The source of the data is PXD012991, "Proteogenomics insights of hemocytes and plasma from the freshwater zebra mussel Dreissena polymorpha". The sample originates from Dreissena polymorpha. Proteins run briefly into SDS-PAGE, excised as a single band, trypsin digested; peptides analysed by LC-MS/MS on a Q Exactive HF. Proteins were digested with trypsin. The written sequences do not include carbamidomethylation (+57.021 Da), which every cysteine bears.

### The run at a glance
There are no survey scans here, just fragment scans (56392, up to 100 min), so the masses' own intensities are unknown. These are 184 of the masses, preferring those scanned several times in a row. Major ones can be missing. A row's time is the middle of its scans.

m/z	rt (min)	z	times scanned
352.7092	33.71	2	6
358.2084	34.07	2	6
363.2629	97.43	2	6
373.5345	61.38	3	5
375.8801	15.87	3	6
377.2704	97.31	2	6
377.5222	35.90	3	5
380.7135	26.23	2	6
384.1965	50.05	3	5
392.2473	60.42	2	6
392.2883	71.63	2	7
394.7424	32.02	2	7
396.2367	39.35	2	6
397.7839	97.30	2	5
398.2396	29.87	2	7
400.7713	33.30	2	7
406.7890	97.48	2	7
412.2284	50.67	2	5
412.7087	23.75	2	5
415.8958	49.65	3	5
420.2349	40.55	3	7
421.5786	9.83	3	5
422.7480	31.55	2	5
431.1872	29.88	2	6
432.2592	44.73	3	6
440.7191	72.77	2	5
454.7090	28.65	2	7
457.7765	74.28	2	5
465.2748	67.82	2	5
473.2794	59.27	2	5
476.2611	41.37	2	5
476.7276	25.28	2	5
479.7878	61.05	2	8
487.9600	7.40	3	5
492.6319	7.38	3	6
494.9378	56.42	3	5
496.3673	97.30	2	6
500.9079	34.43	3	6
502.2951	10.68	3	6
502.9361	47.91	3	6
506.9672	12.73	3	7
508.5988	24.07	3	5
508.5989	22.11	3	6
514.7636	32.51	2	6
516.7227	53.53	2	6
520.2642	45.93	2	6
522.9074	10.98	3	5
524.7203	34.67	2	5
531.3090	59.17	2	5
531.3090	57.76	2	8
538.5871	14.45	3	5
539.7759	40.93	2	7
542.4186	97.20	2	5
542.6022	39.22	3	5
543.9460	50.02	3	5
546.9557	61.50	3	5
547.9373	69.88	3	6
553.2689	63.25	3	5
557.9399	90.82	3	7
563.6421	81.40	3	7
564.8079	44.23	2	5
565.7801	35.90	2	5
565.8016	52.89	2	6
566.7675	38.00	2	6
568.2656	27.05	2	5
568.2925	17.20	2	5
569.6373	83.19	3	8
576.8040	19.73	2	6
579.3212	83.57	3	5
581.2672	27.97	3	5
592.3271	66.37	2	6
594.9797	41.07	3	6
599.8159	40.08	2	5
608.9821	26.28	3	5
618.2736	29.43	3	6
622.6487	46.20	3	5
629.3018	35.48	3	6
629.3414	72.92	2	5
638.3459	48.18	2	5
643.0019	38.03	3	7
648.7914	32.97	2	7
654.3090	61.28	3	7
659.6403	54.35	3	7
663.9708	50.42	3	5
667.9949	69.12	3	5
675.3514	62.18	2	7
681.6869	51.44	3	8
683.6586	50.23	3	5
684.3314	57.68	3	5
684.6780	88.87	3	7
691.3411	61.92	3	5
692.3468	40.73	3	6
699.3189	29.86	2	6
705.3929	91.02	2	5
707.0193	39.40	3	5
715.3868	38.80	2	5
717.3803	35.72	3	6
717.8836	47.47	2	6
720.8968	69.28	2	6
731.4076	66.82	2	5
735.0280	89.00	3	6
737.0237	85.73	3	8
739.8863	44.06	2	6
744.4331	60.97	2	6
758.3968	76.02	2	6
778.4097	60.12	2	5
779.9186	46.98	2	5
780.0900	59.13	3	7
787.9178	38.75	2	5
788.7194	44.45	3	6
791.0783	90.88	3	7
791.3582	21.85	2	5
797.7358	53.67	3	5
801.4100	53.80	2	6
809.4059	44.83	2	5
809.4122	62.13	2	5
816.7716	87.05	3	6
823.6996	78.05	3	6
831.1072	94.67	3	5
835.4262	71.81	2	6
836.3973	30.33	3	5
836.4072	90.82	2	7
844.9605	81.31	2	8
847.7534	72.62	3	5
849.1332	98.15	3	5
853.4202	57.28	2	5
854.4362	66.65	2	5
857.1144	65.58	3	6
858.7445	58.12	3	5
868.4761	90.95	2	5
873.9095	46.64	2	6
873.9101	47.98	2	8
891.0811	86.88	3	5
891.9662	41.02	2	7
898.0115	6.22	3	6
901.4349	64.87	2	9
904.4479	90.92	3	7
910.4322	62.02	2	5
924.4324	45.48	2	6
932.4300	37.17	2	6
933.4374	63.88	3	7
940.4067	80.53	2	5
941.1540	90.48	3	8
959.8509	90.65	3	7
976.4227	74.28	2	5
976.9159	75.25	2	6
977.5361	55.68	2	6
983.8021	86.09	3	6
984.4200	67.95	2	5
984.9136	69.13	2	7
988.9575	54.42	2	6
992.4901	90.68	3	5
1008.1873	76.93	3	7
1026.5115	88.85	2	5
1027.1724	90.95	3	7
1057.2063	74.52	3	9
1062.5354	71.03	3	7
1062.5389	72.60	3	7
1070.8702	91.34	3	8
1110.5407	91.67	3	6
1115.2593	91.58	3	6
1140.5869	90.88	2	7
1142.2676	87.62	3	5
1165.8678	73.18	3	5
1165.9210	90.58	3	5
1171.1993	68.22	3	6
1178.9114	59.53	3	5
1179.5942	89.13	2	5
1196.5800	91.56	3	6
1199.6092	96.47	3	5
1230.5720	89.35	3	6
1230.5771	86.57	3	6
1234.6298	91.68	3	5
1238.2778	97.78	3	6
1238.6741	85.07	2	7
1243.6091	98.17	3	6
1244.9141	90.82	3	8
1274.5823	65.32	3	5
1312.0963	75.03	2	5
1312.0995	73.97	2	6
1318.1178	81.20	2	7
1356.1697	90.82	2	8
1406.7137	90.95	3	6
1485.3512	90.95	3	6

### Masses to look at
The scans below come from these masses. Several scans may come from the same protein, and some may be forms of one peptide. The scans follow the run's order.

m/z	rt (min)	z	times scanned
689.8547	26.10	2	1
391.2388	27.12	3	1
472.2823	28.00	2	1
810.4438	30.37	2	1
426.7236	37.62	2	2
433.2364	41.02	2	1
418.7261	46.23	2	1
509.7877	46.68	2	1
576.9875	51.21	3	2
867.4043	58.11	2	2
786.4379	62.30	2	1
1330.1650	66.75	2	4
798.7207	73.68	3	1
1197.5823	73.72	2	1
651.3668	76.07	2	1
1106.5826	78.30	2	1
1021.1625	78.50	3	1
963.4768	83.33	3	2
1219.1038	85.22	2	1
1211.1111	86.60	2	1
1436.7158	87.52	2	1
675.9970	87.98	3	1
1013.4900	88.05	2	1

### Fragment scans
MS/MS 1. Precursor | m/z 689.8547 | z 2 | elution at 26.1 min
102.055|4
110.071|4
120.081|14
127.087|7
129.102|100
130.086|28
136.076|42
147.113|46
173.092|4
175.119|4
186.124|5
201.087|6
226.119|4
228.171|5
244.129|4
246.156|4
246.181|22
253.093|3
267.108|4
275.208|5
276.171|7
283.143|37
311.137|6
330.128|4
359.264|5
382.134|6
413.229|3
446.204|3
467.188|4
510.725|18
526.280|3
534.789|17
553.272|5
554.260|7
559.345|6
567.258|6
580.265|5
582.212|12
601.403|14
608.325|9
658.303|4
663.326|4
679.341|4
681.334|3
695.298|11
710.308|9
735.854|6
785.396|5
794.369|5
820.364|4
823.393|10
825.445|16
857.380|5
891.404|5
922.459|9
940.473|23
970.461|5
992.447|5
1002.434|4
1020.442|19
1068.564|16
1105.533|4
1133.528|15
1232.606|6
Call: YFKDHEAEIVK (99%)
Protein: Ras GTPase-activating-like protein IQGAP1 (DPMN_106592, A0A9D4K591)
Fragment annotation: y1-H2O at 129.10, y1 at 147.11, Y immonium at 136.08, a2 at 283.14, y1-NH3 at 130.09, y8 at 940.47, y2 at 246.18, b8 at 1020.44, b8 2+ at 510.73, y9 2+ at 534.79, y7 at 825.45, y9 at 1068.56, b9 at 1133.53, F immonium at 120.08, y10 2+ at 608.33, y8-H2O at 922.46, int(FK) at 276.17, b4 at 554.26, y5 at 559.35, int(EA) at 201.09, int(DHE) at 382.13, b2 at 311.14, b10 at 1232.61, b7 at 891.40, y3 at 359.26, y2-H2O at 228.17, a8 at 992.45, int(EA-CO) at 173.09, b8-H2O at 1002.43, E immonium at 102.06, b6 at 820.36, H immonium at 110.07, a9 at 1105.53, int(EAE) at 330.13, int(KD) at 244.13, int(HEAE) at 467.19, int(HE) at 267.11, y7 2+ at 413.23, p-NH3 2+ at 681.33, int(DH) at 253.09, b7 2+ at 446.20, y9-NH3 2+ at 526.28

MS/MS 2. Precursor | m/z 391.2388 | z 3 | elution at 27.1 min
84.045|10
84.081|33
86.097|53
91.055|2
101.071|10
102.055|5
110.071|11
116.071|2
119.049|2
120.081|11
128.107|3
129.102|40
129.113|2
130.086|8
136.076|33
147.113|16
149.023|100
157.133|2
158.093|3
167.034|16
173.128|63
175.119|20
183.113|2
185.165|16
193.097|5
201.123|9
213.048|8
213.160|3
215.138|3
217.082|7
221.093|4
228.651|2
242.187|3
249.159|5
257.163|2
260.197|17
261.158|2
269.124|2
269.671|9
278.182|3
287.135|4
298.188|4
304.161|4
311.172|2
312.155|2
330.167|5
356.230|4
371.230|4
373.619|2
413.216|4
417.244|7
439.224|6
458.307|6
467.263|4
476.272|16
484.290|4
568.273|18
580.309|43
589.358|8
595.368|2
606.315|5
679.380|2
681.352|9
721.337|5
Call: VKQQVISEIK (99%)
Protein: Ras GTPase-activating-like protein IQGAP1 (DPMN_106592, A0A9D4K591)
Fragment annotation: L/I immonium at 86.10, y1-H2O at 129.10, K-NH3 immonium at 84.08, y2 at 260.20, y1 at 147.11, y4 at 476.27, Q immonium at 101.07, E-H2O immonium at 84.05, y1-NH3 at 130.09, y5 at 589.36, E immonium at 102.06, b4 at 484.29, b4-NH3 at 467.26, y3-H2O at 371.23, b3 at 356.23, y2-H2O at 242.19

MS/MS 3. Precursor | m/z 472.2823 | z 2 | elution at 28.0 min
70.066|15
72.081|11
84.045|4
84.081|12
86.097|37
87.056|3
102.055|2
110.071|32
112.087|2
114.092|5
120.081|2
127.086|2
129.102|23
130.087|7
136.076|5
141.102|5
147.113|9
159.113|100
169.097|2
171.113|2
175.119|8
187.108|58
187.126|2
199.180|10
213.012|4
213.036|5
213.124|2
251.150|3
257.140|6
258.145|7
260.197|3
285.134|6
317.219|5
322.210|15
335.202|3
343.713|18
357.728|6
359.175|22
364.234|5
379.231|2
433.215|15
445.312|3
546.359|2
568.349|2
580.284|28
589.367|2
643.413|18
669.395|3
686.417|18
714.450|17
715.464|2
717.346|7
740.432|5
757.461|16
Call: SVAPTK(+43.01)GLK (75%); or none of these (25%)
Protein: Ras GTPase-activating-like protein IQGAP1 (DPMN_106592, A0A9D4K591), if the peptide is right
Fragment annotation: a2 at 159.11, b2 at 187.11, L/I immonium at 86.10, y1-H2O at 129.10, y6 at 686.42, y6 2+ at 343.71, y7 at 757.46, P immonium at 70.07, K-NH3 immonium at 84.08, V immonium at 72.08, y1 at 147.11, b3 at 258.15, y1-NH3 at 130.09, y7-NH3 at 740.43, y3 at 317.22, y6-NH3 2+ at 335.20, y2 at 260.20, y6-NH3 at 669.40, y5 at 589.37, b2-H2O at 169.10, y7 2+ at 379.23, int(VA) at 171.11

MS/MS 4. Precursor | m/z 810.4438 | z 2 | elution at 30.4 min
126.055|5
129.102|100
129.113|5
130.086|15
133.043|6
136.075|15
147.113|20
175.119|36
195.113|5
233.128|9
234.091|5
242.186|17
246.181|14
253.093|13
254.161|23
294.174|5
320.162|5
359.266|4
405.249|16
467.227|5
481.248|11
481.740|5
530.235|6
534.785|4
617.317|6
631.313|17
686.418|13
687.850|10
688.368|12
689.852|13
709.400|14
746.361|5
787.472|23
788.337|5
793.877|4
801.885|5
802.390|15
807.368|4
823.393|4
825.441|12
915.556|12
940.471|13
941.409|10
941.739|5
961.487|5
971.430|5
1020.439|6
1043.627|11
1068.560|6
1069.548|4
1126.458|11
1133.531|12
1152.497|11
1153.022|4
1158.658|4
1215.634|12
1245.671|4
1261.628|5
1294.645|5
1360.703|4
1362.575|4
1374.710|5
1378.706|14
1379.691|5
Relative to scan 1, the neutral mass is about 241.18 Da heavier. Recurring here: scan 1's y1, y2, y3, y7, y8, y9 and y9 2+. Shifted by that mass, divided by the ion's charge: scan 1's b8 to 1261.63 (b10 here), b8 2+ to 631.31 (b10 2+ here), b9 to 1374.71 (b11 here).
Call: LKYFKDHEAEIVK (99%)
Protein: Ras GTPase-activating-like protein IQGAP1 (DPMN_106592, A0A9D4K591)
Fragment annotation: y1-H2O at 129.10, y1 at 147.11, b2 at 242.19, b10 2+ at 631.31, b3 at 405.25, Y immonium at 136.08, y1-NH3 at 130.09, y11 at 1378.71, y2 at 246.18, y8 at 940.47, y11 2+ at 689.85, y7 at 825.44, y10 at 1215.63, b11 2+ at 687.85, y9 at 1068.56, b10 at 1261.63, b11 at 1374.71, y3 at 359.27, y11-H2O at 1360.70, y9 2+ at 534.79

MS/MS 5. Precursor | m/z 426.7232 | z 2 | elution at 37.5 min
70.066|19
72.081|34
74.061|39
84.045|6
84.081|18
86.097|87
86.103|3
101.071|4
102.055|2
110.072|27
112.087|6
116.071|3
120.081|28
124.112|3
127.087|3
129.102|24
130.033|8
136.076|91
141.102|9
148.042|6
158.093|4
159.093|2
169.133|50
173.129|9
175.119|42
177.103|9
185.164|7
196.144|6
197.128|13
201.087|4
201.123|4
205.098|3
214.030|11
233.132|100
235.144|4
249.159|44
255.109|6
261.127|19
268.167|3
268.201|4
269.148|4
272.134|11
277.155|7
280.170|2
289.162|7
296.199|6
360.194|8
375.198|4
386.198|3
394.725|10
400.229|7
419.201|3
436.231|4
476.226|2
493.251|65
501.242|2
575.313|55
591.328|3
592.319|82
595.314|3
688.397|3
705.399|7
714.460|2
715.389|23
Call: M(+15.99)IVGFNR (99%)
Protein: Ras GTPase-activating-like protein IQGAP1 (DPMN_106592, A0A9D4K591)
Fragment annotation: a2 at 233.13, L/I immonium at 86.10, y5 at 592.32, y4 at 493.25, y1 at 175.12, V immonium at 72.08, F immonium at 120.08, b2 at 261.13, b2-CH4SO at 197.13, y2-NH3 at 272.13, p-CH4SO 2+ at 394.73, int(GF-CO) at 177.10, b3 at 360.19, y6 at 705.40, y2 at 289.16, R-NH3 immonium at 112.09, b3-CH4SO at 296.20, y3 at 436.23, y1-NH3 at 158.09, y3-NH3 at 419.20, int(GF) at 205.10, y4-NH3 at 476.23

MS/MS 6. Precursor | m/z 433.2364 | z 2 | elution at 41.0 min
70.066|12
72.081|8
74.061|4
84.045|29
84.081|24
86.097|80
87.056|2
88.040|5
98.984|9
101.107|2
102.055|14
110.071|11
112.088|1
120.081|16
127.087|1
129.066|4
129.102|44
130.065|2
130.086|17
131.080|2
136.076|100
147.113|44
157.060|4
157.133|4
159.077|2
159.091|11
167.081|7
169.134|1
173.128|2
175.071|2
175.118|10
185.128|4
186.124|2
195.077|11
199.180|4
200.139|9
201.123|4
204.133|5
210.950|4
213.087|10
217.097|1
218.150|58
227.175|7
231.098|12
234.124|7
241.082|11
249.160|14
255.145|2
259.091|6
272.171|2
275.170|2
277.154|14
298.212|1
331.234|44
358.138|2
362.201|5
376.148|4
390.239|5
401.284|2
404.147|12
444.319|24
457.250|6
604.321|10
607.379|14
Call: EEYLLAK (99%)
Protein: Ras GTPase-activating-like protein IQGAP1 (DPMN_106592, A0A9D4K591)
Fragment annotation: Y immonium at 136.08, L/I immonium at 86.10, y2 at 218.15, y3 at 331.23, y1 at 147.11, y1-H2O at 129.10, E-H2O immonium at 84.05, y4 at 444.32, K-NH3 immonium at 84.08, y1-NH3 at 130.09, int(YL) at 277.15, y5 at 607.38, a1 at 102.06, int(YL-CO) at 249.16, b3-H2O at 404.15, a2 at 231.10, b2-H2O at 241.08, y2-H2O at 200.14, int(LL) at 227.18, b2 at 259.09, int(YLL) at 390.24, int(LA-CO) at 157.13, int(LL-CO) at 199.18, y2-NH3 at 201.12, int(LA) at 185.13, K immonium at 101.11, int(LLA) at 298.21

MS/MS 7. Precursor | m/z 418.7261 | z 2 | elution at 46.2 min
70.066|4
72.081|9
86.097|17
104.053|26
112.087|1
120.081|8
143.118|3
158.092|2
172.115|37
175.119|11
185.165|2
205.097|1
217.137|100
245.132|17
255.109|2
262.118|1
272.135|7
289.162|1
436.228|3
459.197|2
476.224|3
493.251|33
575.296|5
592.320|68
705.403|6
Relative to scan 5, this peptide measures about 15.99 Da lighter. Recurring here: that scan's y1, y2, y3, y4, y5 and y6. Moved by the same mass: that scan's b2 to 245.13.
Call: MIVGFNR (99%)
Protein: Ras GTPase-activating-like protein IQGAP1 (DPMN_106592, A0A9D4K591)
Fragment annotation: a2 at 217.14, y5 at 592.32, y4 at 493.25, M immonium at 104.05, b2 at 245.13, L/I immonium at 86.10, y1 at 175.12, V immonium at 72.08, F immonium at 120.08, y2-NH3 at 272.14, y6 at 705.40, y5-NH3 at 575.30, y4-NH3 at 476.22, y3 at 436.23, y1-NH3 at 158.09, y2 at 289.16, R-NH3 immonium at 112.09, int(GF) at 205.10, int(FN) at 262.12

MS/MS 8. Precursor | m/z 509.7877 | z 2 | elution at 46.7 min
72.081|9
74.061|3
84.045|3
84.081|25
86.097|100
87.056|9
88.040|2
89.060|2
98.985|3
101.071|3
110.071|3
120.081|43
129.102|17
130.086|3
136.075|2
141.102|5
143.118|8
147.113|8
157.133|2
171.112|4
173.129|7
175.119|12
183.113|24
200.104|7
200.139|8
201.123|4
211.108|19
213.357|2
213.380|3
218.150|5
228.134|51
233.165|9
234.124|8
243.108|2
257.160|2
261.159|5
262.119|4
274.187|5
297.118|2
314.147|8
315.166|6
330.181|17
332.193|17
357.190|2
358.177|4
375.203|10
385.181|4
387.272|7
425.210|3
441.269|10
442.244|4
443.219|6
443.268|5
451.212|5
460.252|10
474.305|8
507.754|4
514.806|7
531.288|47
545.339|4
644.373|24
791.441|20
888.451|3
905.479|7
Call: LNFLAQNAK (99%)
Protein: Ras GTPase-activating-like protein IQGAP1 (DPMN_106592, A0A9D4K591)
Fragment annotation: L/I immonium at 86.10, b2 at 228.13, y5 at 531.29, F immonium at 120.08, K-NH3 immonium at 84.08, y6 at 644.37, y7 at 791.44, b2-NH3 at 211.11, y1-H2O at 129.10, y3 at 332.19, b3 at 375.20, y4 at 460.25, N immonium at 87.06, int(FL-CO) at 233.17, int(AQN) at 314.15, int(NF-CO) at 234.12, a2 at 200.14, y1 at 147.11, int(AQ) at 200.10, y8 at 905.48, y3-NH3 at 315.17, y2 at 218.15, int(FL) at 261.16, int(NF) at 262.12, int(AQNA) at 385.18, y4-H2O at 442.24, b3-NH3 at 358.18, y2-NH3 at 201.12, y1-NH3 at 130.09, Q immonium at 101.07, y8-NH3 at 888.45, Q-NH3 immonium at 84.05, int(QN) at 243.11, b3-H2O at 357.19

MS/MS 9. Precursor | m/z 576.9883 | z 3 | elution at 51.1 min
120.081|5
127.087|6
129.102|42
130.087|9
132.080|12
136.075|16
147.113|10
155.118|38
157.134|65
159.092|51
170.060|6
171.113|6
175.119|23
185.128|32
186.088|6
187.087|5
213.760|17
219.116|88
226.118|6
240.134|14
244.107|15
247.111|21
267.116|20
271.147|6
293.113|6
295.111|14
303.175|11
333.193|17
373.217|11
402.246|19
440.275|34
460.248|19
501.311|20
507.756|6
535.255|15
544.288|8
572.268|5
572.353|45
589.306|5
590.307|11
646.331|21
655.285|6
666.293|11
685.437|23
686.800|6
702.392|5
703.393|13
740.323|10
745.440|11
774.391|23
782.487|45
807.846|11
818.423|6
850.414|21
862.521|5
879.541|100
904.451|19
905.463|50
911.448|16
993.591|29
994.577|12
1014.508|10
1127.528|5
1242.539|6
Call: ALMYEKNPPLAVVQR (99%)
Protein: Ras GTPase-activating-like protein IQGAP1 (DPMN_106592, A0A9D4K591)
Fragment annotation: y8 at 879.54, a2 at 157.13, y7 at 782.49, y5 at 572.35, y8 2+ at 440.28, b2 at 185.13, y9 at 993.59, y1 at 175.12, y6 at 685.44, b7 at 850.41, y4 at 501.31, y3 at 402.25, Y immonium at 136.08, int(YEKN) at 535.26, y2 at 303.18, y8-NH3 at 862.52

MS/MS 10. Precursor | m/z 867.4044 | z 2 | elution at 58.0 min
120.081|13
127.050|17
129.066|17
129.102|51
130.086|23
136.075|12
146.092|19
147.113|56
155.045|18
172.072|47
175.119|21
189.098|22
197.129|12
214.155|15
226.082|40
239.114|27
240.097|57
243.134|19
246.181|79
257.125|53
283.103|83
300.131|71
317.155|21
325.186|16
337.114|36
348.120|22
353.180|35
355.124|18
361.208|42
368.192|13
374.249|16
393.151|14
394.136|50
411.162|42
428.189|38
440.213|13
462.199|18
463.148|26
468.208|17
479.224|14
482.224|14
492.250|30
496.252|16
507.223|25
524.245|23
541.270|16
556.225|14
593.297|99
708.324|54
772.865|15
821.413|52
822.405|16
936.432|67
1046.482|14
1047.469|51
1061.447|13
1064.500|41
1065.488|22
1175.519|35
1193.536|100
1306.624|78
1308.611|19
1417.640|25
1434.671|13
Call: GNQQLEQDLDTMDVK (99%)
Protein: Ras GTPase-activating-like protein IQGAP1 (DPMN_106592, A0A9D4K591)
Fragment annotation: y10 at 1193.54, y5 at 593.30, b3-NH3 at 283.10, y2 at 246.18, y11 at 1306.62, b3 at 300.13, y8 at 936.43, y1 at 147.11, y6 at 708.32, int(QQ) at 257.13, y7 at 821.41, y9-NH3 at 1047.47, y1-H2O at 129.10, b2 at 172.07, y3 at 361.21, b4-NH3 at 411.16, y9 at 1064.50, b4 at 428.19, y10-H2O at 1175.52, y4 at 492.25, int(DTMD) at 463.15, y12-NH3 at 1417.64, b5-NH3 at 524.25, y1-NH3 at 130.09, int(DTM) at 348.12, int(LE) at 243.13, b2-NH3 at 155.05, b5 at 541.27, y13-H2O 2+ at 772.87, y9-H2O at 1046.48, y12 at 1434.67

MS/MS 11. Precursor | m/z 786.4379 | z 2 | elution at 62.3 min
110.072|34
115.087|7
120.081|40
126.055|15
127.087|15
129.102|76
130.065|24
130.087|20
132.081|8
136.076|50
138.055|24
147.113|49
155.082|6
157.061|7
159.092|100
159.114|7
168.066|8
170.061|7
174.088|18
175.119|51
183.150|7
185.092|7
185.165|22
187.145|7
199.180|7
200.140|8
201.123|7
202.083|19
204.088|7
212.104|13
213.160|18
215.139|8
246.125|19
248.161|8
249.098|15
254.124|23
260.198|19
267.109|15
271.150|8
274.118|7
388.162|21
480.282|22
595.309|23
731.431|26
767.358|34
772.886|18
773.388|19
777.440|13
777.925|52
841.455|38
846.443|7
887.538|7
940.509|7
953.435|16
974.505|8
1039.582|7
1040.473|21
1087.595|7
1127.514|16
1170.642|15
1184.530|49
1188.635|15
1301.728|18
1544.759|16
Call: NRITLQDVVMLNR (99%)
Protein: Ras GTPase-activating-like protein IQGAP1 (DPMN_106592, A0A9D4K591)
Fragment annotation: p-NH3 2+ at 777.93, y1 at 175.12, b7 at 841.46, y6 at 731.43, b2-NH3 at 254.12, y11 at 1301.73, b10 at 1170.64, y10 at 1188.64, p-H2O 2+ at 777.44, b2 at 271.15, y8 at 974.51, b8 at 940.51, y9 at 1087.60, b9 at 1039.58, y7 at 846.44
Apparently also in the isolation window: NSWGSSWGDDGYIK (2+, m/z 786.34): y1 at 147.11, b2 at 202.08, y2 at 260.20, b3 at 388.16, y4 at 480.28, y5 at 595.31, y7 at 767.36, y8 at 953.44, y9 at 1040.47

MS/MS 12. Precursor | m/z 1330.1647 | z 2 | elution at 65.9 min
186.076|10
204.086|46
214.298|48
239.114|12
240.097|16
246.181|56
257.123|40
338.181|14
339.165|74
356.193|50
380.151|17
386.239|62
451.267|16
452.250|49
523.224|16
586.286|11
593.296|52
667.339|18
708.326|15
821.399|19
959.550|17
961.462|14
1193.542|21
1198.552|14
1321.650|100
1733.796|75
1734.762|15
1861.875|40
Against scan 10, this peptide measures about 925.52 Da heavier. Recurring here: scan 10's y2, y5, y6, y7 and y10.
Call: QQVISEIKGNQQLEQDLDTMDVK (90%)
Protein: Ras GTPase-activating-like protein IQGAP1 (DPMN_106592, A0A9D4K591)
Fragment annotation: p-NH3 2+ at 1321.65, y15 at 1733.80, b3-NH3 at 339.17, y2 at 246.18, y5 at 593.30, b3 at 356.19, b4-NH3 at 452.25, y16 at 1861.88, b2 at 257.12, y10 at 1193.54, y7 at 821.40, b6-H2O at 667.34, b4-H2O at 451.27, b2-NH3 at 240.10, y6 at 708.33, b3-H2O at 338.18, b2-H2O at 239.11

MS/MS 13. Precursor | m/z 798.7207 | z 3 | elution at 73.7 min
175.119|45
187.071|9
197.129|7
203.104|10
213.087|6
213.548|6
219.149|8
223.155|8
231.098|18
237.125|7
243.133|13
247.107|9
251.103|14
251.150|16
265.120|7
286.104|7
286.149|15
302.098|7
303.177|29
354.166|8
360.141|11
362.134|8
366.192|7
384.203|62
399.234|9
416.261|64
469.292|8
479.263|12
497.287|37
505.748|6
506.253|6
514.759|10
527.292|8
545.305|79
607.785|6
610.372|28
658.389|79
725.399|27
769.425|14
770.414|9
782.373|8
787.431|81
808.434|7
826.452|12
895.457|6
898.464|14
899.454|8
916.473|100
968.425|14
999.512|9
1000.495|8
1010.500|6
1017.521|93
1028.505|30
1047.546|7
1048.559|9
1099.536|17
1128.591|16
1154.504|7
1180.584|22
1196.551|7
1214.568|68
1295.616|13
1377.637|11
Call: FVHLLDTSDADYTEELELQR (99%)
Protein: Ras GTPase-activating-like protein IQGAP1 (DPMN_106592, A0A9D4K591)
Fragment annotation: y7 at 916.47, y8 at 1017.52, y6 at 787.43, y4 at 545.31, y5 at 658.39, b11 at 1214.57, y3 at 416.26, b3 at 384.20, y1 at 175.12, b4 at 497.29, b9 at 1028.51, y2 at 303.18, b5 at 610.37, b6 at 725.40, y9 at 1180.58, int(TE) at 231.10, b10 at 1099.54, int(HL) at 251.15, y2-NH3 at 286.15, y6-H2O at 769.43, y7-H2O at 898.46, y10 at 1295.62, int(EL) at 243.13, b7 at 826.45, int(HLLD) at 479.26, int(TEE) at 360.14, b12 at 1377.64, int(TE-CO) at 203.10, b9 2+ at 514.76, int(YT-H2O) at 247.11, int(DA) at 187.07, y3-NH3 at 399.23, y8-H2O at 999.51, a4 at 469.29, y4-H2O at 527.29, int(HL-CO) at 223.16, y8-NH3 at 1000.50, a2 at 219.15, y7-NH3 at 899.45, b3-H2O at 366.19, int(YT-CO) at 237.13, int(DAD) at 302.10, b11-H2O at 1196.55, int(YT) at 265.12, b7-H2O at 808.43, b11 2+ at 607.79, b9-H2O at 1010.50, b9-H2O 2+ isotope at 506.25, int(TE-H2O) at 213.09, b9-H2O 2+ at 505.75

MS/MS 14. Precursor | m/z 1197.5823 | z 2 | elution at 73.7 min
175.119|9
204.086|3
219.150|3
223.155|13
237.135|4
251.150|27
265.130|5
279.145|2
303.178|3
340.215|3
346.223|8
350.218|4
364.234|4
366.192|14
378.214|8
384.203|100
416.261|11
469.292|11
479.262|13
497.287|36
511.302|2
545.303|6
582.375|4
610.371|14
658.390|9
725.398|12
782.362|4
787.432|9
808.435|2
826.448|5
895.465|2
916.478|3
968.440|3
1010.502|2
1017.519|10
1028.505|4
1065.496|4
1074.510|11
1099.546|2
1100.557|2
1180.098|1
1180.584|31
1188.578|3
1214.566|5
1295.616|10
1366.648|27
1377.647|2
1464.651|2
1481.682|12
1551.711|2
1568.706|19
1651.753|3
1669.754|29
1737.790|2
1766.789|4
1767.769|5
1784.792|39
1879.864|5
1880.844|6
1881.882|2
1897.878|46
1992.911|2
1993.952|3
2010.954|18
The same neutral mass as scan 13, at another charge and at about the same time. The peaks in common include scan 13's y3, y4, y5, y6, y7, y8, y9 and y10.
Call: FVHLLDTSDADYTEELELQR (99%)
Protein: Ras GTPase-activating-like protein IQGAP1 (DPMN_106592, A0A9D4K591)
Fragment annotation: b3 at 384.20, y16 at 1897.88, y15 at 1784.79, b4 at 497.29, y9 at 1180.58, y14 at 1669.75, int(HL) at 251.15, y11 at 1366.65, y13 at 1568.71, y17 at 2010.95, b5 at 610.37, b3-H2O at 366.19, int(HL-CO) at 223.16, int(HLLD) at 479.26, y12 at 1481.68, b6 at 725.40, a4 at 469.29, y18 2+ at 1074.51, y3 at 416.26, y10 at 1295.62, y8 at 1017.52, y5 at 658.39, y1 at 175.12, y6 at 787.43, y4 at 545.30, y16-NH3 at 1880.84, b7 at 826.45, y15-NH3 at 1767.77, b11 at 1214.57, y16-H2O at 1879.86, int(VH) at 237.14, int(HLL) at 364.23, y18-H2O 2+ at 1065.50, y15-H2O at 1766.79, a5 at 582.38, b9 at 1028.51, int(VHL) at 350.22, y7 at 916.48, y2 at 303.18, a2 at 219.15, p-H2O 2+ at 1188.58, y14-H2O at 1651.75, b8-H2O at 895.47, b7-H2O at 808.44, b12 at 1377.65, b10 isotope at 1100.56, b9-H2O at 1010.50, b10 at 1099.55, y12-NH3 at 1464.65

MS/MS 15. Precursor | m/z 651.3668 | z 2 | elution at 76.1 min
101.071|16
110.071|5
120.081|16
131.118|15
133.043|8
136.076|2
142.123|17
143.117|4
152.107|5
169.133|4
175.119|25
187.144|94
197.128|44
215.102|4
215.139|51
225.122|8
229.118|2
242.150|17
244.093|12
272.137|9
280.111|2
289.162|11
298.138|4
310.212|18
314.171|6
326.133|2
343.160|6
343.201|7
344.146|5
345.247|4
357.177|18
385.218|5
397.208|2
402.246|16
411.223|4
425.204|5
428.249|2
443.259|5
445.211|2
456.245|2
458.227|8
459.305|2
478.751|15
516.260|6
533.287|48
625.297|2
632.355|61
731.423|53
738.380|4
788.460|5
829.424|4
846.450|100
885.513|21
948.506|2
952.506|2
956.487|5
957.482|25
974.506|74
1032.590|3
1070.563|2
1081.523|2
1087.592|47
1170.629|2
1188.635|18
Compared with scan 11, the neutral mass is about 270.14 Da lighter. The peaks in common include that scan's y1, y6, y7, y8, y9 and y10.
Call: ITLQDVVMLNR (99%)
Protein: Ras GTPase-activating-like protein IQGAP1 (DPMN_106592, A0A9D4K591)
Fragment annotation: y7 at 846.45, a2 at 187.14, y8 at 974.51, y5 at 632.36, y6 at 731.42, b2 at 215.14, y4 at 533.29, y9 at 1087.59, b2-H2O at 197.13, y1 at 175.12, y8-NH3 at 957.48, int(LQD) at 357.18, y10 at 1188.64, b3-H2O at 310.21, int(LQ) at 242.15, Q immonium at 101.07, y3 at 402.25, y8-H2O 2+ at 478.75, int(QD) at 244.09, y2 at 289.16, y2-NH3 at 272.14, int(TLQD) at 458.23, int(DVV) at 314.17, y4-NH3 at 516.26, int(QDV) at 343.16, y3-NH3 at 385.22, y7-NH3 at 829.42, int(DV) at 215.10, y9-NH3 at 1070.56, int(LQDV) at 456.25, int(DVVM) at 445.21, y10-H2O at 1170.63

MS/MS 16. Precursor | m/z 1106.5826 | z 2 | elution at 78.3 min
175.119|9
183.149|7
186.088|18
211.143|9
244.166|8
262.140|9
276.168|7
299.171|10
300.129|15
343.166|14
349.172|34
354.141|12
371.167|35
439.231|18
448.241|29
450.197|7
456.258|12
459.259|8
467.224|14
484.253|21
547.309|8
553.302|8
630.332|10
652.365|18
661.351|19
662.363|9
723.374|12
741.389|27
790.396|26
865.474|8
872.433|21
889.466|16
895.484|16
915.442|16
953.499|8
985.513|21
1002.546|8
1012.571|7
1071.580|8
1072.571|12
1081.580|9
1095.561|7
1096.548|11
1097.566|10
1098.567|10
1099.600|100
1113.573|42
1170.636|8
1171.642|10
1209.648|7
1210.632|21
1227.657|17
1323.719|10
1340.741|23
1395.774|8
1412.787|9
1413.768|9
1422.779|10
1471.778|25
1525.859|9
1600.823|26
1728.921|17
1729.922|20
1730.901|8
Call: GQNALKEMLQPLVENVVSDK (99%)
Protein: Ras GTPase-activating-like protein IQGAP1 (DPMN_106592, A0A9D4K591)
Fragment annotation: y10 at 1099.60, b10 at 1113.57, b4 at 371.17, y3 at 349.17, y4 at 448.24, b7 at 741.39, y14 at 1600.82, y7 at 790.40, y13 at 1471.78, y12 at 1340.74, b8 at 872.43, b11 at 1210.63, b5 at 484.25, b9 at 985.51, y15 isotope at 1729.92, y6 at 661.35, b2 at 186.09, int(PLVENV) at 652.37, y11 at 1227.66, y15 at 1728.92, y8 at 889.47, b3 at 300.13, b5-NH3 at 467.22, b4-NH3 at 354.14, a5 at 456.26, b7-H2O at 723.37, b10-NH3 at 1096.55, int(NAL) at 299.17, b12 at 1323.72, b13 at 1422.78, y10-H2O at 1081.58, b12 2+ at 662.36, y2 at 262.14, int(PL) at 211.14, int(PLVEN) at 553.30, y5 at 547.31, y9 at 1002.55, b10-H2O at 1095.56, int(PL-CO) at 183.15, y11-H2O at 1209.65

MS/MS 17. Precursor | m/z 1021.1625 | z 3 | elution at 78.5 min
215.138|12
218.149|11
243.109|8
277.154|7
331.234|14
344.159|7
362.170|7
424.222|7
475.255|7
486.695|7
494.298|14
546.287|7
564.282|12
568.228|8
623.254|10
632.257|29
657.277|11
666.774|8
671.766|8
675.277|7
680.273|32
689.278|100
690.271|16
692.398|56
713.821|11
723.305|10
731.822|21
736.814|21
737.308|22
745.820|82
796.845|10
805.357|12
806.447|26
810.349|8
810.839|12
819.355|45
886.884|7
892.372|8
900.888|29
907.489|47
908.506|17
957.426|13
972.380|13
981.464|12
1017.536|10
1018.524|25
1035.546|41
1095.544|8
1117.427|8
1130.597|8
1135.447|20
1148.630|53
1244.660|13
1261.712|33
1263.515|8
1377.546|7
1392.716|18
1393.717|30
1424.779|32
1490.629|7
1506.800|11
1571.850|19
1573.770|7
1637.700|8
Call: ESHDRM(+15.99)EAYQNLFYLLQTNPTYLAK (99%)
Protein: Ras GTPase-activating-like protein IQGAP1 (DPMN_106592, A0A9D4K591)
Fragment annotation: b11 2+ at 689.28, b12 2+ at 745.82, y6 at 692.40, y10 at 1148.63, y8 at 907.49, b13 2+ at 819.36, y9 at 1035.55, y11 at 1261.71, b11-H2O 2+ at 680.27, y12 at 1424.78, b10 2+ at 632.26, b14 2+ at 900.89, y7 at 806.45, y9-NH3 at 1018.52, b12-NH3 2+ at 737.31, b12-H2O 2+ at 736.81, b9 at 1135.45, y13 at 1571.85, y4 at 494.30, y3 at 331.23, b15 2+ at 957.43, b8 at 972.38, b13-NH3 2+ at 810.84, y2 at 218.15, y9-H2O at 1017.54, b10-H2O 2+ at 623.25, b14-NH3 2+ at 892.37, b13 at 1637.70, b9-H2O at 1117.43, int(QN) at 243.11, b13-H2O 2+ at 810.35, b9 2+ at 568.23, b10 at 1263.52, b11 at 1377.55, int(QTN) at 344.16, int(PTYL) at 475.26, int(PTY) at 362.17, int(LFY) at 424.22, b12 at 1490.63, int(YL) at 277.15, b8 2+ at 486.70

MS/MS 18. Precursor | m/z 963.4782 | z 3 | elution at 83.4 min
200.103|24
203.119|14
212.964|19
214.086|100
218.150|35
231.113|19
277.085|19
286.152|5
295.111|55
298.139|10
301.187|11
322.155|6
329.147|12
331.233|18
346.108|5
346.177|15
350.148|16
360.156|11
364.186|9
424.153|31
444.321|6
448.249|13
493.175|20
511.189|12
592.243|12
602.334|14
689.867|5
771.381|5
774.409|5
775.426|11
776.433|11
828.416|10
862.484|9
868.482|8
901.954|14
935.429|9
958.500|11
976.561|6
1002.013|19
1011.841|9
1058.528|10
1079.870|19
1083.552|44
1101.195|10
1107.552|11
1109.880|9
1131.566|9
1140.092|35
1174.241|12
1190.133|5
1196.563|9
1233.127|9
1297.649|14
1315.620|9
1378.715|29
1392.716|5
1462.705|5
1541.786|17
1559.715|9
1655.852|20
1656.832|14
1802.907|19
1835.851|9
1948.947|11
Compared with scan 6, this peptide measures about 2022.95 Da heavier. Shared peaks include scan 6's y2, y3 and y4.
Call: FM(+15.99)ESVIYSLFNYGSNVREEYLLAK (99%)
Protein: Ras GTPase-activating-like protein IQGAP1 (DPMN_106592, A0A9D4K591)
Fragment annotation: b2 at 295.11, y18 2+ at 1083.55, y19 2+ at 1140.09, y2 at 218.15, b3 at 424.15, y12 at 1378.72, b4-H2O at 493.18, y14 at 1655.85, y17 2+ at 1002.01, int(M(+15.99)E) at 277.09, b2-CH4SO at 231.11, y15 at 1802.91, y3 at 331.23, y13 at 1541.79, int(IYS-H2O) at 346.18, y15 2+ at 901.95, y22 2+ at 1297.65, b4 at 511.19, b5-H2O at 592.24, y16 2+ at 958.50, b3-CH4SO at 360.16, y14 2+ at 828.42, y21 2+ at 1233.13, int(IYS) at 364.19, y19-NH3 2+ at 1131.57, y4 at 444.32, int(RE) at 286.15, y12 2+ at 689.87

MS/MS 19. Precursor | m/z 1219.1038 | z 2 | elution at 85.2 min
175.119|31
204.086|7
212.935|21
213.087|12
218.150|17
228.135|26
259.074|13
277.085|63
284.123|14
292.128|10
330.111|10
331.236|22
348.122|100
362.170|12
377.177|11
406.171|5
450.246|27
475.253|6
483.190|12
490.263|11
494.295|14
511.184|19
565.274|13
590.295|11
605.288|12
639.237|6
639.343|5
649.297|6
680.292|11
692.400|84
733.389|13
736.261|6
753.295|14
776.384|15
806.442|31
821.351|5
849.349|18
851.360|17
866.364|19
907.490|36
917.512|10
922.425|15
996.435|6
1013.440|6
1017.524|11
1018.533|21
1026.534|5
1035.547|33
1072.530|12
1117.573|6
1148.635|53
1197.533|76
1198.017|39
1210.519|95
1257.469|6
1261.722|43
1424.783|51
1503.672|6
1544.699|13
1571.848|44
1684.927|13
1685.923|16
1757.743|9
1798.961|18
Relative to scan 17, this peptide measures about 624.27 Da lighter. Recurring here: scan 17's y6, y7, y8, y9, y10, y11, y12 and y13. Moved by the same mass: scan 17's b9 to 511.18 (b4 here), b10 to 639.24 (b5 here), b12 to 866.36 (b7 here), b13 to 1013.44 (b8 here).
Call: M(+15.99)EAYQNLFYLLQTNPTYLAK (99%)
Protein: Ras GTPase-activating-like protein IQGAP1 (DPMN_106592, A0A9D4K591)
Fragment annotation: b3 at 348.12, y6 at 692.40, b2 at 277.09, y10 at 1148.64, y12 at 1424.78, y13 at 1571.85, y11 at 1261.72, y8 at 907.49, y9 at 1035.55, y7 at 806.44, int(NL) at 228.14, y3 at 331.24, y9-NH3 at 1018.53, b4 at 511.18, b7 at 866.36, y15 at 1798.96, b7-NH3 at 849.35, y2 at 218.15, y14 isotope at 1685.92, b6 at 753.30, b3-CH4SO at 284.12, y4 at 494.30, y14 at 1684.93, b2-H2O at 259.07, b2-CH4SO at 213.09, a4 at 483.19, int(PTY) at 362.17, y9-H2O at 1017.52, b3-H2O at 330.11, int(YQ) at 292.13, b6-NH3 at 736.26, b8 at 1013.44, int(PTYL) at 475.25, b5 at 639.24, int(YQN) at 406.17

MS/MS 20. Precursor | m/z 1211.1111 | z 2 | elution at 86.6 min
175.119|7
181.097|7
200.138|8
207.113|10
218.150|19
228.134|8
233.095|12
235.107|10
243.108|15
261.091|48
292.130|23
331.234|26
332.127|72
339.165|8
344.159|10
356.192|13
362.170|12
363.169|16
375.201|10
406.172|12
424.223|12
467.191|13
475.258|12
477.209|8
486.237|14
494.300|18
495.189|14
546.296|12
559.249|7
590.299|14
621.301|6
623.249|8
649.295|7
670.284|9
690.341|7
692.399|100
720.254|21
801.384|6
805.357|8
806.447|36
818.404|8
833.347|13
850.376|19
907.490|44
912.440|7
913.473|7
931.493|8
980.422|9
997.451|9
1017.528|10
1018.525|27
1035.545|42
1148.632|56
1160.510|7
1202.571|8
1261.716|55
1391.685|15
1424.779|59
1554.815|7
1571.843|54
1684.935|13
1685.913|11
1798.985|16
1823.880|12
Against scan 19, the neutral mass is about 15.99 Da lighter. Recurring here: that scan's y8, y9, y10, y11, y12, y13, y14 and y15. Shifted by that mass: that scan's b3 to 332.13, b4 to 495.19, b5 to 623.25, b7 to 850.38, b8 to 997.45.
Call: MEAYQNLFYLLQTNPTYLAK (99%)
Protein: Ras GTPase-activating-like protein IQGAP1 (DPMN_106592, A0A9D4K591)
Fragment annotation: y6 at 692.40, b3 at 332.13, y12 at 1424.78, y10 at 1148.63, y11 at 1261.72, y13 at 1571.84, b2 at 261.09, y8 at 907.49, y9 at 1035.55, y7 at 806.45, y9-NH3 at 1018.53, y3 at 331.23, int(YQ) at 292.13, y2 at 218.15, b7 at 850.38, y4 at 494.30, y15 at 1798.99, int(AYQ) at 363.17, int(QN) at 243.11, b4 at 495.19, y14 at 1684.94, int(QNL) at 356.19, b7-NH3 at 833.35, a2 at 233.10, int(PTYLA) at 546.30, int(PTYL) at 475.26, int(PTY) at 362.17, int(LFY) at 424.22, int(YQN) at 406.17, int(NLF) at 375.20, y9-H2O at 1017.53, int(QTN) at 344.16, int(AY) at 235.11, int(AY-CO) at 207.11, b8 at 997.45, b8-NH3 at 980.42, int(NL) at 228.13, b5 at 623.25, y2-H2O at 200.14, int(AYQN) at 477.21, b9 at 1160.51, y13-NH3 at 1554.82

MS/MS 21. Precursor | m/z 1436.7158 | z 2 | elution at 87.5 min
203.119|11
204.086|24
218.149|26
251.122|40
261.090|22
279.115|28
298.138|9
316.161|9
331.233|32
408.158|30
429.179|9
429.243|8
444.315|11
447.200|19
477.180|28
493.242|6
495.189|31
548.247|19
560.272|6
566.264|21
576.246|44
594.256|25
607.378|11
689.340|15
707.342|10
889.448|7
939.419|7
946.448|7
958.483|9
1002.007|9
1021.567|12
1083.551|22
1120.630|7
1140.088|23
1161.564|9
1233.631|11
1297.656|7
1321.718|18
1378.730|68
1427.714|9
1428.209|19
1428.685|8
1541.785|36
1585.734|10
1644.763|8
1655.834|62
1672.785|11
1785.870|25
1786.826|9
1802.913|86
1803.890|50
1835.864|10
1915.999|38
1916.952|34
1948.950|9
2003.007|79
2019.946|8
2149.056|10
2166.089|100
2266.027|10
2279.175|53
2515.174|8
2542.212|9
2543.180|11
Relative to scan 18, the neutral mass is about 16.00 Da lighter. Recurring here: that scan's y13, y14, y15, y16 2+, y17 2+, y18 2+, y19 2+ and y22 2+. Moved by the same mass: scan 18's b2 to 279.12, b3 to 408.16, b4 to 495.19.
Call: FMESVIYSLFNYGSNVREEYLLAK (99%)
Protein: Ras GTPase-activating-like protein IQGAP1 (DPMN_106592, A0A9D4K591)
Fragment annotation: y18 at 2166.09, y15 at 1802.91, y17 at 2003.01, y12 at 1378.73, y14 at 1655.83, y19 at 2279.18, b5-H2O at 576.25, a2 at 251.12, y16 at 1916.00, y13 at 1541.79, y3 at 331.23, b4 at 495.19, b3 at 408.16, b4-H2O at 477.18, b2 at 279.12, y2 at 218.15, b5 at 594.26, y15-NH3 at 1785.87, y19 2+ at 1140.09, y18 2+ at 1083.55, int(ME) at 261.09, a5 at 566.26, p-NH3 2+ at 1428.21, y11 at 1321.72, b6-H2O at 689.34, y8 at 1021.57, y5 at 607.38, y4 at 444.32, b19 at 2266.03, y18-NH3 at 2149.06, b6 at 707.34, p-H2O 2+ at 1427.71, b21 at 2542.21, y16 2+ at 958.48, y17 2+ at 1002.01, y22 2+ at 1297.66, y9 at 1120.63, b8-H2O at 939.42

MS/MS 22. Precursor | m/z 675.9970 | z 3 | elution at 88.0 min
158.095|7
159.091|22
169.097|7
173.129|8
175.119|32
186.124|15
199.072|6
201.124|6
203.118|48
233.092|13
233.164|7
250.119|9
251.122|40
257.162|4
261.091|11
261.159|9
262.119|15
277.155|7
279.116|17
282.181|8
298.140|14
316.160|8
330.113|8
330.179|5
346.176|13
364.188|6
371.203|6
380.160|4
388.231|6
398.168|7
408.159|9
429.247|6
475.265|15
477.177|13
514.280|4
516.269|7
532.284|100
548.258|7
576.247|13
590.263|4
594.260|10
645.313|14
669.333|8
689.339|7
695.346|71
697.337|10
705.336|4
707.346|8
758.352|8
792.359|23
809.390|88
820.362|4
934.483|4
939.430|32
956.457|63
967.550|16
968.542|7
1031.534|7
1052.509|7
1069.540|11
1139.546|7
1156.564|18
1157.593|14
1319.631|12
Against scan 21, this peptide measures about 846.45 Da lighter. The peaks in common include scan 21's b2, b3, b5 and b6. Shifted by that mass: scan 21's y8 to 175.12 (y1 here), y11 to 475.27 (y4 here), y12 to 532.28 (y5 here), y13 to 695.35 (y6 here), y14 to 809.39 (y7 here).
Call: FMESVIYSLFNYGSNVR (99%)
Protein: Ras GTPase-activating-like protein IQGAP1 (DPMN_106592, A0A9D4K591)
Fragment annotation: y5 at 532.28, y7 at 809.39, y6 at 695.35, y8 at 956.46, a2 at 251.12, b8-H2O at 939.43, y1 at 175.12, y7-NH3 at 792.36, y10 at 1156.56, b2 at 279.12, int(FN) at 262.12, y4 at 475.27, b5-H2O at 576.25, b4-H2O at 477.18, int(IYS-H2O) at 346.18, y11 at 1319.63, int(ME) at 261.09, y9 at 1069.54, b5 at 594.26, b3 at 408.16, int(LF) at 261.16, int(SL-CO) at 173.13, b6 at 707.35, b6-H2O at 689.34, int(LF-CO) at 233.16, int(IY) at 277.16, b9-H2O at 1052.51, y10-NH3 at 1139.55, int(IYS) at 364.19, y3 at 388.23, int(SL) at 201.12, y3-NH3 at 371.20, y2-NH3 at 257.16, a3 at 380.16

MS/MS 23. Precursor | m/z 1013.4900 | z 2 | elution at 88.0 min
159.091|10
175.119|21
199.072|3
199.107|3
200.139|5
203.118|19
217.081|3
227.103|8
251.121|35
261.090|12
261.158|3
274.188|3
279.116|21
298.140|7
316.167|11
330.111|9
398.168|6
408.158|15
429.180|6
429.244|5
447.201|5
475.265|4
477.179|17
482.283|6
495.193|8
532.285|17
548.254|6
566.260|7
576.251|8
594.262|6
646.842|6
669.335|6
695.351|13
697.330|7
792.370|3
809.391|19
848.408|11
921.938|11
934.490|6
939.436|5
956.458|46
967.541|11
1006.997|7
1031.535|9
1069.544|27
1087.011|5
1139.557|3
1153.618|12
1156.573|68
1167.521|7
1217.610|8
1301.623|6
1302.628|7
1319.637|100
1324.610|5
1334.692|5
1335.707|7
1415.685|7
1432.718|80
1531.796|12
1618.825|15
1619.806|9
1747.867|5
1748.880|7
Same neutral mass as scan 22, at another charge and at about the same time. The peaks in common include scan 22's y4, y5, y6, y7, y8, y9, y10 and y11.
Call: FMESVIYSLFNYGSNVR (99%)
Protein: Ras GTPase-activating-like protein IQGAP1 (DPMN_106592, A0A9D4K591)
Fragment annotation: y11 at 1319.64, y12 at 1432.72, y10 at 1156.57, y8 at 956.46, a2 at 251.12, y9 at 1069.54, y1 at 175.12, b2 at 279.12, y7 at 809.39, y5 at 532.29, b4-H2O at 477.18, y14 at 1618.83, b3 at 408.16, y6 at 695.35, y13 at 1531.80, int(ME) at 261.09, b4 at 495.19, b5-H2O at 576.25, y15 isotope at 1748.88, y11-NH3 at 1302.63, y12-NH3 at 1415.69, b5 at 594.26, y11-H2O at 1301.62, y15 at 1747.87, b8-H2O at 939.44, y4 at 475.27, int(LF) at 261.16, y10-NH3 at 1139.56, int(ES-H2O) at 199.07, y7-NH3 at 792.37, int(ES) at 217.08, y2 at 274.19

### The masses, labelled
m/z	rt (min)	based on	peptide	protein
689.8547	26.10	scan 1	YFKDHEAEIVK	Ras GTPase-activating-like protein IQGAP1 (A0A9D4K591)
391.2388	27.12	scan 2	VKQQVISEIK	Ras GTPase-activating-like protein IQGAP1 (A0A9D4K591)
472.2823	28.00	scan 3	SVAPTK(+43.01)GLK (uncertain)	Ras GTPase-activating-like protein IQGAP1 (A0A9D4K591), if the peptide is right
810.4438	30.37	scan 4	LKYFKDHEAEIVK	Ras GTPase-activating-like protein IQGAP1 (A0A9D4K591)
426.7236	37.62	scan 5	M(+15.99)IVGFNR	Ras GTPase-activating-like protein IQGAP1 (A0A9D4K591)
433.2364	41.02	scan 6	EEYLLAK	Ras GTPase-activating-like protein IQGAP1 (A0A9D4K591)
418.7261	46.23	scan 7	MIVGFNR	Ras GTPase-activating-like protein IQGAP1 (A0A9D4K591)
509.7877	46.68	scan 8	LNFLAQNAK	Ras GTPase-activating-like protein IQGAP1 (A0A9D4K591)
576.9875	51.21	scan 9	ALMYEKNPPLAVVQR	Ras GTPase-activating-like protein IQGAP1 (A0A9D4K591)
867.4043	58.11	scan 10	GNQQLEQDLDTMDVK	Ras GTPase-activating-like protein IQGAP1 (A0A9D4K591)
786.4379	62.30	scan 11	NRITLQDVVMLNR	Ras GTPase-activating-like protein IQGAP1 (A0A9D4K591)
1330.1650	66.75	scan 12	QQVISEIKGNQQLEQDLDTMDVK	Ras GTPase-activating-like protein IQGAP1 (A0A9D4K591)
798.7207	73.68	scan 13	FVHLLDTSDADYTEELELQR	Ras GTPase-activating-like protein IQGAP1 (A0A9D4K591)
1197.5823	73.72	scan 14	FVHLLDTSDADYTEELELQR	Ras GTPase-activating-like protein IQGAP1 (A0A9D4K591)
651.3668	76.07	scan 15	ITLQDVVMLNR	Ras GTPase-activating-like protein IQGAP1 (A0A9D4K591)
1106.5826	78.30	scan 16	GQNALKEMLQPLVENVVSDK	Ras GTPase-activating-like protein IQGAP1 (A0A9D4K591)
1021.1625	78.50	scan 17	ESHDRM(+15.99)EAYQNLFYLLQTNPTYLAK	Ras GTPase-activating-like protein IQGAP1 (A0A9D4K591)
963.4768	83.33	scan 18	FM(+15.99)ESVIYSLFNYGSNVREEYLLAK	Ras GTPase-activating-like protein IQGAP1 (A0A9D4K591)
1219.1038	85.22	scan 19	M(+15.99)EAYQNLFYLLQTNPTYLAK	Ras GTPase-activating-like protein IQGAP1 (A0A9D4K591)
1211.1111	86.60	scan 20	MEAYQNLFYLLQTNPTYLAK	Ras GTPase-activating-like protein IQGAP1 (A0A9D4K591)
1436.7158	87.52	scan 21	FMESVIYSLFNYGSNVREEYLLAK	Ras GTPase-activating-like protein IQGAP1 (A0A9D4K591)
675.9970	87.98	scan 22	FMESVIYSLFNYGSNVR	Ras GTPase-activating-like protein IQGAP1 (A0A9D4K591)
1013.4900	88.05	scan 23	FMESVIYSLFNYGSNVR	Ras GTPase-activating-like protein IQGAP1 (A0A9D4K591)

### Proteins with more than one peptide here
- Scans 1, 2, 4, 5, 6, 7, 8, 9, 10, 11, 12, 13, 14, 15, 16, 17, 18, 19, 20, 21, 22 and 23: 17 peptides of Ras GTPase-activating-like protein IQGAP1 (DPMN_106592, A0A9D4K591). These scans cover residues 921-929, 951-963, 979-1038, 1045-1057, 1086-1110, 1123-1146, 1176-1182 and 1186-1205 of its 1609 residues. Scan 3 may belong here too.